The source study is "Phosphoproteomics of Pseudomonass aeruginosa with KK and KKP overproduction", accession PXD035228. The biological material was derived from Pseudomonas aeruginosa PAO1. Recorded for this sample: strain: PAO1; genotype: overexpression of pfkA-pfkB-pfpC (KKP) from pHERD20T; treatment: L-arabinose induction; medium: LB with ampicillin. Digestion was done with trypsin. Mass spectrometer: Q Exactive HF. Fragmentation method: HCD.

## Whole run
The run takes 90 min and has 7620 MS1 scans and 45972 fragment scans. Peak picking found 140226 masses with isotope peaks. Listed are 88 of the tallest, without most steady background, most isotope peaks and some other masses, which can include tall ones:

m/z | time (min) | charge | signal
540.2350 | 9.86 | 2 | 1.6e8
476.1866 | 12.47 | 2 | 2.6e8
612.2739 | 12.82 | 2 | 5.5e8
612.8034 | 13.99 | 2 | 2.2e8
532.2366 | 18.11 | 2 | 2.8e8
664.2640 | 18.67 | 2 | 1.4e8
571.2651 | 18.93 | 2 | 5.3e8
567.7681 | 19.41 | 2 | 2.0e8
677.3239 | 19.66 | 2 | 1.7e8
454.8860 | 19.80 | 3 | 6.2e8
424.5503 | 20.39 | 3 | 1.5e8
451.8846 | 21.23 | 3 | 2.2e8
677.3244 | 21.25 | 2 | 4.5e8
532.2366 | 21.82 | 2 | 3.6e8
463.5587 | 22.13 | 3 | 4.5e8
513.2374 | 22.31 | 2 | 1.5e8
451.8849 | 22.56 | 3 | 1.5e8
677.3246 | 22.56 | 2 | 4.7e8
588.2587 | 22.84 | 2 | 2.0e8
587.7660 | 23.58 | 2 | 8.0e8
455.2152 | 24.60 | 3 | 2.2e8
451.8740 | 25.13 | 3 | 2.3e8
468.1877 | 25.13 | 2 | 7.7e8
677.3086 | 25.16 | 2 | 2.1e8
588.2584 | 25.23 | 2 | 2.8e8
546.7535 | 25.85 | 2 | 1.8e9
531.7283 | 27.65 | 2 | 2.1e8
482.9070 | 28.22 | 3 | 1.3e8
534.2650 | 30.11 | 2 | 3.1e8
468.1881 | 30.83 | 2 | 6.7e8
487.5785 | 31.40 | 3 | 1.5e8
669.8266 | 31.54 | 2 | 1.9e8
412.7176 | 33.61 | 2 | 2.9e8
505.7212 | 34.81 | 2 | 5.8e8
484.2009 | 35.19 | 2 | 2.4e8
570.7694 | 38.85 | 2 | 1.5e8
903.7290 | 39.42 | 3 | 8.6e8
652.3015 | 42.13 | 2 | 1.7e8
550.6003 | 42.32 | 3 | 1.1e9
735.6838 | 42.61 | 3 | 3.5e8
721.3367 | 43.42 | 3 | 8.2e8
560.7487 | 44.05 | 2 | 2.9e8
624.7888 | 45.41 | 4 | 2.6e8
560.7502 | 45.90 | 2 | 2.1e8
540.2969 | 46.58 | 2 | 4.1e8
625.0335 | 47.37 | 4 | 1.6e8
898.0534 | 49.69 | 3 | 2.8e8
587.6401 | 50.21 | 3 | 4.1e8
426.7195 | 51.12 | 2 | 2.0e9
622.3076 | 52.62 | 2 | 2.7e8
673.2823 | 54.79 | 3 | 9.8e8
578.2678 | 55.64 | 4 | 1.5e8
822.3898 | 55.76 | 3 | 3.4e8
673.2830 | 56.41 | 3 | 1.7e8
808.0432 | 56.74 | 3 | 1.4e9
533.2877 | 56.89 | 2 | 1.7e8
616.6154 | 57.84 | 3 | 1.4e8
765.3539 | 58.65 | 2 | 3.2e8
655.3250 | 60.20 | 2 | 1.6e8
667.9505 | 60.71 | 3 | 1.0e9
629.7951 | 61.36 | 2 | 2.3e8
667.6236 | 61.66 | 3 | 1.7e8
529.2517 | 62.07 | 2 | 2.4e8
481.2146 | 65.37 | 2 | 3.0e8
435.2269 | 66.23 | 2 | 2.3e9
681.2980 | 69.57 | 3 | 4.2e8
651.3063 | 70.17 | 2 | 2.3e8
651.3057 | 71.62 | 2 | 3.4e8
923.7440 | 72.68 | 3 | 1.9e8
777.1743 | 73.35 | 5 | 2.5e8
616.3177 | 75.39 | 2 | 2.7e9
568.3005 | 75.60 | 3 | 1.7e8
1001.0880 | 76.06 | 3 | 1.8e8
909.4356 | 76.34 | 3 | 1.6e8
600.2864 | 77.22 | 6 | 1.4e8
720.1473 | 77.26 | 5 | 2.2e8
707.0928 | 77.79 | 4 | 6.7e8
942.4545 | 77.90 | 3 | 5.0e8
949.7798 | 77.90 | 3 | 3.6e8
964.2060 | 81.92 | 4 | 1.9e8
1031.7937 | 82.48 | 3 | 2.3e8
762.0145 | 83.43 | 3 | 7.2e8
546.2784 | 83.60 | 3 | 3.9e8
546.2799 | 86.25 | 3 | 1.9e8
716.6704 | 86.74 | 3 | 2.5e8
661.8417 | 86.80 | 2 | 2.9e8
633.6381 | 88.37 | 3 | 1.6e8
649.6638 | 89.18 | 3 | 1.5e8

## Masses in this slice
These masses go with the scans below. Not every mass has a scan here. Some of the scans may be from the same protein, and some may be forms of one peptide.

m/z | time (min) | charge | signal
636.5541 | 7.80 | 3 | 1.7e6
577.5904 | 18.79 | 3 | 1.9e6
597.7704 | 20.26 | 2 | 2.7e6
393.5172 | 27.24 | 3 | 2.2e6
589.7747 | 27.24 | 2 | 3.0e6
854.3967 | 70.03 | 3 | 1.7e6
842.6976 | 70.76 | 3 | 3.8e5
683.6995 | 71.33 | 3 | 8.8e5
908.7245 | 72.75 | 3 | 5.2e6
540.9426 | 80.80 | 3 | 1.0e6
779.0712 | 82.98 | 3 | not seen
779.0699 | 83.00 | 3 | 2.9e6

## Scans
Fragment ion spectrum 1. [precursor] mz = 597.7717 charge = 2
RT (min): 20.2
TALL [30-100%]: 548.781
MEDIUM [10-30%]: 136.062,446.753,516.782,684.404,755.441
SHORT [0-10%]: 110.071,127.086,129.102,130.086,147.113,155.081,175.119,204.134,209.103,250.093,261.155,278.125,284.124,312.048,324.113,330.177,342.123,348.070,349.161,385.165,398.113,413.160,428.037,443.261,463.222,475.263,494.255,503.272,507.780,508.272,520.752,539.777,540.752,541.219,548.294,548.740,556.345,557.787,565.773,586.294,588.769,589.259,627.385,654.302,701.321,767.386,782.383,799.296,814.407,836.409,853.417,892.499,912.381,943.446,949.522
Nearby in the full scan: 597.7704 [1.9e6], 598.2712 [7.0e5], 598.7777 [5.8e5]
Fragment ions: 147.113 y1 | 204.134 y2 | 261.155 y3 | 782.383 y8 | 853.417 y9 | 342.123 b3 | 413.160 b4 | 541.219 b6 | 654.302 b7 | 767.386 b8 | 129.102 y1-H2O | 130.086 y1-NH3 | 330.177 y4-H3PO4 | 443.261 y5-H3PO4 | 556.345 y6-H3PO4 | 627.385 y7-H3PO4 | 684.404 y8-H3PO4 | 755.441 y9-H3PO4 | 892.499 y10-H3PO4 | 446.753 y10-H3PO4 2+ | 949.522 y11-H3PO4 | 475.263 y11-H3PO4 2+ | 278.125 b3-CH4SO | 324.113 b3-H2O | 349.161 b4-CH4SO | 836.409 b9-H3PO4 | 385.165 a4 | 548.781 p-H3PO4 2+ | 565.773 p-CH4SO 2+ | 588.769 p-H2O 2+ | 589.259 p-NH3 2+ | 209.103 int HA | 110.071 immonium H
Leading candidate: M[+15.9949]GHAGAIIS[+79.9663]GGK [99%]
Source protein: Succinate--CoA ligase [ADP-forming] subunit alpha (sucD, Q51567)

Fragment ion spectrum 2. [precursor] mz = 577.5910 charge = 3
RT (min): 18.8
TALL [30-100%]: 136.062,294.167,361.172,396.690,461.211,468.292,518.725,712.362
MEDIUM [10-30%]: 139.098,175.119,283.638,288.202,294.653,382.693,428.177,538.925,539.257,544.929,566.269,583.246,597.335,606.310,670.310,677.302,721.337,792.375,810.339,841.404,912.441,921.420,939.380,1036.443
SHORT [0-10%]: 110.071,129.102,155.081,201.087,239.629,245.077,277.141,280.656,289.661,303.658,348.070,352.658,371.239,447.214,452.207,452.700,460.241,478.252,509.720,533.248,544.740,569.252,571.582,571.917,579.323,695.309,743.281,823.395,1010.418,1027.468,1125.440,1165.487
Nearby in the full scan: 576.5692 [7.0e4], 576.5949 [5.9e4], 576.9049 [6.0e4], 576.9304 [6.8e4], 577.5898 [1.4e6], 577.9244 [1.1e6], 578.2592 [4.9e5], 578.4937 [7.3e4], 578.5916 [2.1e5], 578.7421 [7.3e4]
Fragment ions: 175.119 y1 | 288.202 y2 | 566.269 y4 | 283.638 y4 2+ | 695.309 y5 | 810.339 y6 | 939.380 y7 | 1010.418 y8 | 1125.440 y9 | 294.167 b2 | 478.252 b4 | 239.629 b4 2+ | 606.310 b5 | 303.658 b5 2+ | 721.337 b6 | 361.172 b6 2+ | 792.375 b7 | 396.690 b7 2+ | 921.420 b8 | 461.211 b8 2+ | 1036.443 b9 | 518.725 b9 2+ | 1165.487 b10 | 583.246 b10 2+ | 371.239 y3-H3PO4 | 468.292 y4-H3PO4 | 597.335 y5-H3PO4 | 677.302 y5-H2O | 712.362 y6-H3PO4 | 841.404 y7-H3PO4 | 912.441 y8-H3PO4 | 1027.468 y9-H3PO4 | 670.310 y12-H3PO4 2+ | 277.141 b2-NH3 | 460.241 b4-H2O | 294.653 b5-H2O 2+ | 352.658 b6-NH3 2+ | 452.207 b8-H2O 2+ | 452.700 b8-NH3 2+ | 509.720 b9-H2O 2+ | 544.929 p-H3PO4 3+ | 571.582 p-H2O 3+ | 571.917 p-NH3 3+ | 201.087 int AE | 245.077 int ED | 428.177 int PSQD | 110.071 immonium H
Leading candidate: RHPSQDAEDEPT[+79.9663]LR [99%]
Source protein: Uncharacterized protein (PA1305, Q9I439)

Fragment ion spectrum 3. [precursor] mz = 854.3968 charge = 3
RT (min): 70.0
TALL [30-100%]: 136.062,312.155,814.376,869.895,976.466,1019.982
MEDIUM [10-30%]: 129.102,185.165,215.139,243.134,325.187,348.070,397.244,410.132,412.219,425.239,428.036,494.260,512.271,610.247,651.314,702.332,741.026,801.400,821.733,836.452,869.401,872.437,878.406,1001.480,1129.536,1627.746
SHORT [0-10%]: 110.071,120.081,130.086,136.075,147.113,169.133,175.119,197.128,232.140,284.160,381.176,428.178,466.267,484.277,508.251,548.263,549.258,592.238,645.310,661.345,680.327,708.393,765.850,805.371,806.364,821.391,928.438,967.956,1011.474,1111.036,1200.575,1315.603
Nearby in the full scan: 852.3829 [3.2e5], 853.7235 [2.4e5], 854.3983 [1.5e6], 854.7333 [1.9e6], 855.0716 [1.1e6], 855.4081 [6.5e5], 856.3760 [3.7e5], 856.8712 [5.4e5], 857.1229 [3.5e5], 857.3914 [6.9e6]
Fragment ions: 175.119 y1 | 232.140 y2 | 508.251 y4 | 645.310 y5 | 702.332 y6 | 801.400 y7 | 872.437 y8 | 1001.480 y9 | 1129.536 y11 | 1200.575 y12 | 1315.603 y13 | 765.850 y15 2+ | 1627.746 y16 | 814.376 y16 2+ | 878.406 y17 2+ | 976.466 y19 2+ | 1019.982 y20 2+ | 243.134 b2 | 410.132 b3 | 610.247 b5 | 806.364 b7 | 805.371 y16-H2O 2+ | 869.401 y17-H2O 2+ | 869.895 y17-NH3 2+ | 967.956 y19-NH3 2+ | 1011.474 y20-NH3 2+ | 1111.036 y22-H3PO4 2+ | 312.155 b3-H3PO4 | 425.239 b4-H3PO4 | 512.271 b5-H3PO4 | 592.238 b5-H2O | 708.393 b7-H3PO4 | 836.452 b8-H3PO4 | 215.139 a2 | 821.733 p-H3PO4 3+ | 169.133 int PV-CO | 197.128 int PV | 284.160 int SPV | 325.187 int PVQ | 397.244 int ISPV | 412.219 int SPVQ | 428.178 int PSQD | 110.071 immonium H | 120.081 immonium F
Leading candidate: IES[+79.9663]ISPVQPSQDAGAEAVGHFEGR [99%]
Source protein: Type III secretion regulatory protein ExsE (exsE, Q9I322)

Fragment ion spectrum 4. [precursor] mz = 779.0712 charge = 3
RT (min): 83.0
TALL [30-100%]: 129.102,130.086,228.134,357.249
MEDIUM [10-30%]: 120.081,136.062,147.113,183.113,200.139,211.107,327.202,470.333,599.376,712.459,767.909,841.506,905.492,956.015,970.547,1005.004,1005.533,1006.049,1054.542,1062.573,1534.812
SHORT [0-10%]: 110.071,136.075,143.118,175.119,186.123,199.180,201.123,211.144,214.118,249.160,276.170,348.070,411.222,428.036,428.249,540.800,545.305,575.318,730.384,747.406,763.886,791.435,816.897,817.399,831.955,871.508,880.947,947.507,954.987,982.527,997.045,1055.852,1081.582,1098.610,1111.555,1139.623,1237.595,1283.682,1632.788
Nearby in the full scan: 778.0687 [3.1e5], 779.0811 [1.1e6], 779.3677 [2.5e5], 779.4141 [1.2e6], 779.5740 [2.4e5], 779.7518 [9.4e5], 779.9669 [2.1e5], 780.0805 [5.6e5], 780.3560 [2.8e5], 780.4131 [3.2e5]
Fragment ions: 147.113 y1 | 357.249 y3 | 470.333 y4 | 599.376 y5 | 712.459 y6 | 841.506 y7 | 970.547 y8 | 1098.610 y9 | 1283.682 y12 | 1632.788 y15 | 816.897 y15 2+ | 880.947 y16 2+ | 1005.004 y18 2+ | 1054.542 y19 2+ | 1111.555 y20 2+ | 228.134 b2 | 327.202 b3 | 428.249 b4 | 575.318 b5 | 871.508 b8 | 1237.595 b12 | 129.102 y1-H2O | 130.086 y1-NH3 | 1081.582 y9-NH3 | 540.800 y9-H2O 2+ | 1534.812 y15-H3PO4 | 767.909 y15-H3PO4 2+ | 831.955 y16-H3PO4 2+ | 905.492 y17-H3PO4 2+ | 956.015 y18-H3PO4 2+ | 1062.573 y20-H3PO4 2+ | 211.107 b2-NH3 | 411.222 b4-NH3 | 1139.623 b12-H3PO4 | 200.139 a2 | 183.113 int VT-H2O | 186.123 int NV-CO | 201.123 int VT | 211.144 int LP | 214.118 int NV | 276.170 int FK | 120.081 immonium F | 817.399 y15 2+ 13C
Leading candidate: INVTFKPAT[+79.9663]GGAQEEIELPLK [99%]
Source protein: Type VI secretion system contractile sheath small subunit (PA1657, Q9I368)

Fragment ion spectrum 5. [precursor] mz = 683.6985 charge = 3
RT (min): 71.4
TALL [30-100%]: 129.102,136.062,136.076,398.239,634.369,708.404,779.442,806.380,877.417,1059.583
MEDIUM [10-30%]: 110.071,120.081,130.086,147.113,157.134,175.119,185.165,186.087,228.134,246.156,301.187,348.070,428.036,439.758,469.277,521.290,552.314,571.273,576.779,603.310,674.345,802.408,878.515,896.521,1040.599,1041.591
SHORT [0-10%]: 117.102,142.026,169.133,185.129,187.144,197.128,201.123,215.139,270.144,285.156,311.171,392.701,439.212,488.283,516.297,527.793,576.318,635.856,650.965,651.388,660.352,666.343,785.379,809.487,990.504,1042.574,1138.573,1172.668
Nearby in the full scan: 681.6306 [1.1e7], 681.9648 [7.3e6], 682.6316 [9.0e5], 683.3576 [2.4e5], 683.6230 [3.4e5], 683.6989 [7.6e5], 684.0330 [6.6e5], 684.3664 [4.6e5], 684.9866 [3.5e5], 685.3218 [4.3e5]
Fragment ions: 147.113 y1 | 301.187 y3 | 398.239 y4 | 469.277 y5 | 806.380 y8 | 877.417 y9 | 439.212 y9 2+ | 990.504 y10 | 186.087 b2 | 285.156 b3 | 809.487 b8 | 896.521 b9 | 1059.583 b10 | 1172.668 b11 | 129.102 y1-H2O | 130.086 y1-NH3 | 552.314 y6-H3PO4 | 651.388 y7-H3PO4 | 708.404 y8-H3PO4 | 779.442 y9-H3PO4 | 878.515 b9-H2O | 439.758 b9-H2O 2+ | 521.290 b10-H2O 2+ | 157.134 int IA-CO | 169.133 int PV-CO | 185.129 int IA | 197.128 int PV | 201.123 int VT | 228.134 int AGV | 136.076 immonium Y
Leading candidate: ANVTKPVVSYIAGVT[+79.9663]APPGK [99%]
Source protein: Succinate--CoA ligase [ADP-forming] subunit alpha (sucD, Q51567)

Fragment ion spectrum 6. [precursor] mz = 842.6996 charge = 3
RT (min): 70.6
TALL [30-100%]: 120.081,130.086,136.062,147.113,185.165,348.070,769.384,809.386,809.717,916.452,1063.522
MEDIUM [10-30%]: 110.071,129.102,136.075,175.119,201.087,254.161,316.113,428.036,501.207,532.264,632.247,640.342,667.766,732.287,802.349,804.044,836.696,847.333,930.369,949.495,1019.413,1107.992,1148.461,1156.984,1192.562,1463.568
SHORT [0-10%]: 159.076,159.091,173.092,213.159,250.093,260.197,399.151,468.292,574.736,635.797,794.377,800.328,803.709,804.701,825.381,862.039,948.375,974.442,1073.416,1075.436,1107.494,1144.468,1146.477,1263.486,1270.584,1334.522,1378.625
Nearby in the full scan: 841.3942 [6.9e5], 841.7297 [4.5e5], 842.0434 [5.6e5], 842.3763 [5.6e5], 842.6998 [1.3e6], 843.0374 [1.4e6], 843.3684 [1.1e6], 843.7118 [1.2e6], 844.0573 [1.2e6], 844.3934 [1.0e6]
Fragment ions: 147.113 y1 | 260.197 y2 | 468.292 y4 | 640.342 y6 | 769.384 y7 | 916.452 y8 | 1063.522 y9 | 532.264 y9 2+ | 1192.562 y10 | 1378.625 y12 | 254.161 b2 | 847.333 b7 | 948.375 b8 | 1019.413 b9 | 1148.461 b10 | 574.736 b10 2+ | 1263.486 b11 | 632.247 b11 2+ | 1334.522 b12 | 667.766 b12 2+ | 1463.568 b13 | 732.287 b13 2+ | 129.102 y1-H2O | 130.086 y1-NH3 | 930.369 b8-H2O | 501.207 b9-H2O 2+ | 836.696 p-H2O 3+ | 173.092 int TA | 201.087 int AE | 316.113 int AED | 110.071 immonium H | 120.081 immonium F
Leading candidate: RPPDS[+79.9663]DVTAEDAEFFEGDHALK [99%]
Source protein: RNA polymerase sigma-H factor (algU, Q06198)

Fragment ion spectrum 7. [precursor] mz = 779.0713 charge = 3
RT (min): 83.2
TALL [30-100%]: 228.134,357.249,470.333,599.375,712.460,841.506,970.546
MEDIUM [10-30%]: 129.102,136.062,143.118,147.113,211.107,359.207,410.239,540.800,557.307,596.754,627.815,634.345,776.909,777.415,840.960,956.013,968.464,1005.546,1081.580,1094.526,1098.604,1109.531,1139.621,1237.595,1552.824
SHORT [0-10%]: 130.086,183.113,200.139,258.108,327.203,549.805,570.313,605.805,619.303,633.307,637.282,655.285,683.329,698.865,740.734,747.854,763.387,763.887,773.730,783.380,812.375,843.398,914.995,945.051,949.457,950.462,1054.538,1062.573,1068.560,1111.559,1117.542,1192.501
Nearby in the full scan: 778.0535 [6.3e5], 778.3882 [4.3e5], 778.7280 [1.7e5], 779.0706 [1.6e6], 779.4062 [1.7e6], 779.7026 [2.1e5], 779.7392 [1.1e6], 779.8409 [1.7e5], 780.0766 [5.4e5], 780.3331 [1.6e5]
Same precursor as scan 4 and at about the same time. A modification may sit on another residue here, which would move the fragments between the two sites. Shared peaks include that scan's y4, y5, y6, y7, y8, y9, y19 2+ and y20 2+.
Fragment ions: 147.113 y1 | 357.249 y3 | 470.333 y4 | 599.375 y5 | 712.460 y6 | 841.506 y7 | 970.546 y8 | 1098.604 y9 | 549.805 y9 2+ | 1552.824 y15 | 776.909 y15 2+ | 840.960 y16 2+ | 1054.538 y19 2+ | 1111.559 y20 2+ | 228.134 b2 | 327.203 b3 | 655.285 b5 | 783.380 b6 | 1109.531 b10 | 1237.595 b12 | 619.303 b12 2+ | 683.329 b13 2+ | 747.854 b14 2+ | 812.375 b15 2+ | 129.102 y1-H2O | 130.086 y1-NH3 | 1081.580 y9-NH3 | 540.800 y9-H2O 2+ | 956.013 y18-H3PO4 2+ | 1005.546 y19-H3PO4 2+ | 1062.573 y20-H3PO4 2+ | 211.107 b2-NH3 | 410.239 b4-H3PO4 | 557.307 b5-H3PO4 | 1139.621 b12-H3PO4 | 570.313 b12-H3PO4 2+ | 634.345 b13-H3PO4 2+ | 698.865 b14-H3PO4 2+ | 763.387 b15-H3PO4 2+ | 200.139 a2 | 258.108 int QE | 763.887 b15-H3PO4 2+ 13C | 777.415 y15 2+ 13C
Leading candidate: INVT[+79.9663]FKPATGGAQEEIELPLK [99%]
Source protein: Type VI secretion system contractile sheath small subunit (PA1657, Q9I368)

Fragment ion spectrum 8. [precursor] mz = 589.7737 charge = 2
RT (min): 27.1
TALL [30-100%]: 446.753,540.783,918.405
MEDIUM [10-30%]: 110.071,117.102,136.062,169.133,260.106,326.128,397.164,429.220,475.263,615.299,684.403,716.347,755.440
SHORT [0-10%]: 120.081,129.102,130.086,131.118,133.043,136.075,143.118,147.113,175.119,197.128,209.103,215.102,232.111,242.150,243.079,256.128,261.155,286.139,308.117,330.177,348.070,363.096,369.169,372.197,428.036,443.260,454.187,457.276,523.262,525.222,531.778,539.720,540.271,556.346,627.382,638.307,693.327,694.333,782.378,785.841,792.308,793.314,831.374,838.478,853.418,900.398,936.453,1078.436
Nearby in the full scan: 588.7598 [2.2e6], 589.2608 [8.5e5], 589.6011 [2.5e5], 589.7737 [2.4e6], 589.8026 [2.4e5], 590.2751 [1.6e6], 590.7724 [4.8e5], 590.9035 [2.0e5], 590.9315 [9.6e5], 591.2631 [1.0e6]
Relative to scan 1, the neutral mass is about 16.00 Da lighter. Recurring here: that scan's y1, y3, y8 and y9. Shifted by that mass: that scan's b3 to 326.128, b4 to 397.164, b6 to 525.222, b7 to 638.307.
Fragment ions: 147.113 y1 | 261.155 y3 | 782.378 y8 | 853.418 y9 | 326.128 b3 | 397.164 b4 | 454.187 b5 | 525.222 b6 | 638.307 b7 | 129.102 y1-H2O | 130.086 y1-NH3 | 330.177 y4-H3PO4 | 443.260 y5-H3PO4 | 556.346 y6-H3PO4 | 627.382 y7-H3PO4 | 684.403 y8-H3PO4 | 755.440 y9-H3PO4 | 446.753 y10-H3PO4 2+ | 475.263 y11-H3PO4 2+ | 308.117 b3-H2O | 369.169 a4 | 540.783 p-H3PO4 2+ | 209.103 int HA | 242.150 int GAI | 110.071 immonium H
Leading candidate: MGHAGAIIS[+79.9663]GGK [99%]
Source protein: Succinate--CoA ligase [ADP-forming] subunit alpha (sucD, Q51567)

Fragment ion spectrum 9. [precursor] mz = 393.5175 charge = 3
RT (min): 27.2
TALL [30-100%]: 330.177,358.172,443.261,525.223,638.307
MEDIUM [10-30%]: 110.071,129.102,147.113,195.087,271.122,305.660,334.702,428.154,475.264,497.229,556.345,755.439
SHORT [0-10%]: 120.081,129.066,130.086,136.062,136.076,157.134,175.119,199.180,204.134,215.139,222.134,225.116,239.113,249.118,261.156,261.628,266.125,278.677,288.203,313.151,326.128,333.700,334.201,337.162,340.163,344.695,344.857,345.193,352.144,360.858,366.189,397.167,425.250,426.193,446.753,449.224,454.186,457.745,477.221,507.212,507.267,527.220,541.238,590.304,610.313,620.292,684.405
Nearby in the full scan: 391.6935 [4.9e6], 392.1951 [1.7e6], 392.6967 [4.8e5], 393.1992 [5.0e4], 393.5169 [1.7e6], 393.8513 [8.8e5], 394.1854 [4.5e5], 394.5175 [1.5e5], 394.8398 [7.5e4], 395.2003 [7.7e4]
The same neutral mass as scan 8, at another charge and at about the same time. Shared peaks include scan 8's b3, b4, b5, b6, b7, y1 and y3.
Fragment ions: 147.113 y1 | 204.134 y2 | 261.156 y3 | 428.154 y4 | 541.238 y5 | 271.122 y5 2+ | 326.128 b3 | 397.167 b4 | 454.186 b5 | 525.223 b6 | 638.307 b7 | 129.102 y1-H2O | 130.086 y1-NH3 | 330.177 y4-H3PO4 | 443.261 y5-H3PO4 | 222.134 y5-H3PO4 2+ | 556.345 y6-H3PO4 | 278.677 y6-H3PO4 2+ | 684.405 y8-H3PO4 | 755.439 y9-H3PO4 | 446.753 y10-H3PO4 2+ | 475.264 y11-H3PO4 2+ | 507.212 b6-H2O | 620.292 b7-H2O | 426.193 a5 | 497.229 a6 | 610.313 a7 | 360.858 p-H3PO4 3+ | 129.066 int AG | 195.087 int GH | 266.125 int GHA | 337.162 int HAGA | 110.071 immonium H
Leading candidate: MGHAGAIIS[+79.9663]GGK [99%]
Source protein: Succinate--CoA ligase [ADP-forming] subunit alpha (sucD, Q51567)

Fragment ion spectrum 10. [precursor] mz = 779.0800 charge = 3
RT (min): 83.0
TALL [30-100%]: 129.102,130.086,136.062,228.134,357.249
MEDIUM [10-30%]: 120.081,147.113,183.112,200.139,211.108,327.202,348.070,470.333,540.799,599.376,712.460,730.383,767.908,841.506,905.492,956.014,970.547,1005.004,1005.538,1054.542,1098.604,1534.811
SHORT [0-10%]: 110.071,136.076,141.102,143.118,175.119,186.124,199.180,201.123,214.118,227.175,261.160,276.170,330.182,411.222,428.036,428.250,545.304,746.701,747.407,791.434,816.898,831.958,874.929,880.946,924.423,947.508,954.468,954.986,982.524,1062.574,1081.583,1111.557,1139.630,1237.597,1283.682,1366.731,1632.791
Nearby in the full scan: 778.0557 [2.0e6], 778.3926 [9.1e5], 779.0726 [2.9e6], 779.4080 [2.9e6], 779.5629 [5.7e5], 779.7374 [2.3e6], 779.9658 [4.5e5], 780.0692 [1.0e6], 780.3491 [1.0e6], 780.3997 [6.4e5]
The same precursor as scan 7 and at about the same time. A modification may sit on another residue here, which would move the fragments between the two sites. The peaks in common include scan 7's y4, y5, y6, y7, y8, y9, y19 2+ and y20 2+.
Fragment ions: 147.113 y1 | 357.249 y3 | 470.333 y4 | 599.376 y5 | 712.460 y6 | 841.506 y7 | 970.547 y8 | 1098.604 y9 | 1283.682 y12 | 1632.791 y15 | 816.898 y15 2+ | 880.946 y16 2+ | 1005.004 y18 2+ | 1054.542 y19 2+ | 1111.557 y20 2+ | 228.134 b2 | 327.202 b3 | 428.250 b4 | 1237.597 b12 | 129.102 y1-H2O | 130.086 y1-NH3 | 1081.583 y9-NH3 | 540.799 y9-H2O 2+ | 1366.731 y13-H3PO4 | 1534.811 y15-H3PO4 | 767.908 y15-H3PO4 2+ | 831.958 y16-H3PO4 2+ | 905.492 y17-H3PO4 2+ | 956.014 y18-H3PO4 2+ | 1062.574 y20-H3PO4 2+ | 211.108 b2-NH3 | 411.222 b4-NH3 | 1139.630 b12-H3PO4 | 200.139 a2 | 183.112 int VT-H2O | 186.124 int NV-CO | 201.123 int VT | 214.118 int NV | 276.170 int FK | 120.081 immonium F
Leading candidate: INVTFKPAT[+79.9663]GGAQEEIELPLK [90%]
Source protein: Type VI secretion system contractile sheath small subunit (PA1657, Q9I368)

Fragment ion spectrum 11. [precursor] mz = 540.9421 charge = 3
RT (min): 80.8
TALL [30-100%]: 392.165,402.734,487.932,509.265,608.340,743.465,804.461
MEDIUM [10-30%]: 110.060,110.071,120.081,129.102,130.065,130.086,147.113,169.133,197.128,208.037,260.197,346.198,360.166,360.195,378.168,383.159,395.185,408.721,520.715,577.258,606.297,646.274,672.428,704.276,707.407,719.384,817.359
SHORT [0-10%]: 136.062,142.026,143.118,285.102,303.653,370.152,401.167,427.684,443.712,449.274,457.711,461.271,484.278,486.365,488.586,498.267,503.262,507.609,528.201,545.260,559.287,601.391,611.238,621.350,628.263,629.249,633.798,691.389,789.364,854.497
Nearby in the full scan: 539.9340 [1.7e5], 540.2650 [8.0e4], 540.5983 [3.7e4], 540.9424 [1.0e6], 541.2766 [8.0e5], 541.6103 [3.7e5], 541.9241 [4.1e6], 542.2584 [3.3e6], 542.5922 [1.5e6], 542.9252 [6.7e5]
Fragment ions: 147.113 y1 | 461.271 y4 | 608.340 y5 | 707.407 y6 | 804.461 y7 | 402.734 y7 2+ | 704.276 b7 | 817.359 b8 | 457.711 b9 2+ | 129.102 y1-H2O | 130.086 y1-NH3 | 629.249 b6-H2O | 606.297 b7-H3PO4 | 303.653 b7-H3PO4 2+ | 719.384 b8-H3PO4 | 360.195 b8-H3PO4 2+ | 408.721 b9-H3PO4 2+ | 789.364 a8 | 559.287 int PVFNT | 110.071 immonium H | 120.081 immonium F
Leading candidate: GGTT[+79.9663]HLGLPVFNTVK [50%]; GGT[+79.9663]THLGLPVFNTVK [40%]
The fragments leave the site open.
Source protein: Succinate--CoA ligase [ADP-forming] subunit alpha (sucD, Q51567)

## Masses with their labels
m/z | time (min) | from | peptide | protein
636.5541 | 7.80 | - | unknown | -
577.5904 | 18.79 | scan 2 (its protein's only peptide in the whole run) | RHPSQDAEDEPT[+79.9663]LR | Uncharacterized protein (Q9I439) (rests on one peptide)
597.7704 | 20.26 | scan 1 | M[+15.9949]GHAGAIIS[+79.9663]GGK | sucD
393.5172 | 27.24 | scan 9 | MGHAGAIIS[+79.9663]GGK | sucD
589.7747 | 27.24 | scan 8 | MGHAGAIIS[+79.9663]GGK | sucD
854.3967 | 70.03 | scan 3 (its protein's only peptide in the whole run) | IES[+79.9663]ISPVQPSQDAGAEAVGHFEGR | exsE (rests on one peptide)
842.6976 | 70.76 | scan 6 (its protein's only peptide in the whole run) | RPPDS[+79.9663]DVTAEDAEFFEGDHALK | algU (rests on one peptide)
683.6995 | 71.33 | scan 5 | ANVTKPVVSYIAGVT[+79.9663]APPGK | sucD
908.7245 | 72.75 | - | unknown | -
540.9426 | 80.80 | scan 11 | GGTT[+79.9663]HLGLPVFNTVK (site uncertain) | sucD
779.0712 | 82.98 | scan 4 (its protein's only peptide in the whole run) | INVTFKPAT[+79.9663]GGAQEEIELPLK | Type VI secretion system contractile sheath small subunit (Q9I368) (rests on one peptide)
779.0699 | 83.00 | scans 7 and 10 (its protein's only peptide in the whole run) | INVT[+79.9663]FKPATGGAQEEIELPLK | Type VI secretion system contractile sheath small subunit (Q9I368) (rests on one peptide)

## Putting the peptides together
- Scans 1, 5, 8, 9 and 11: 3 peptides of Succinate--CoA ligase [ADP-forming] subunit alpha (sucD, Q51567). These scans cover residues 44-58, 224-243 and 245-256 of its 295 residues.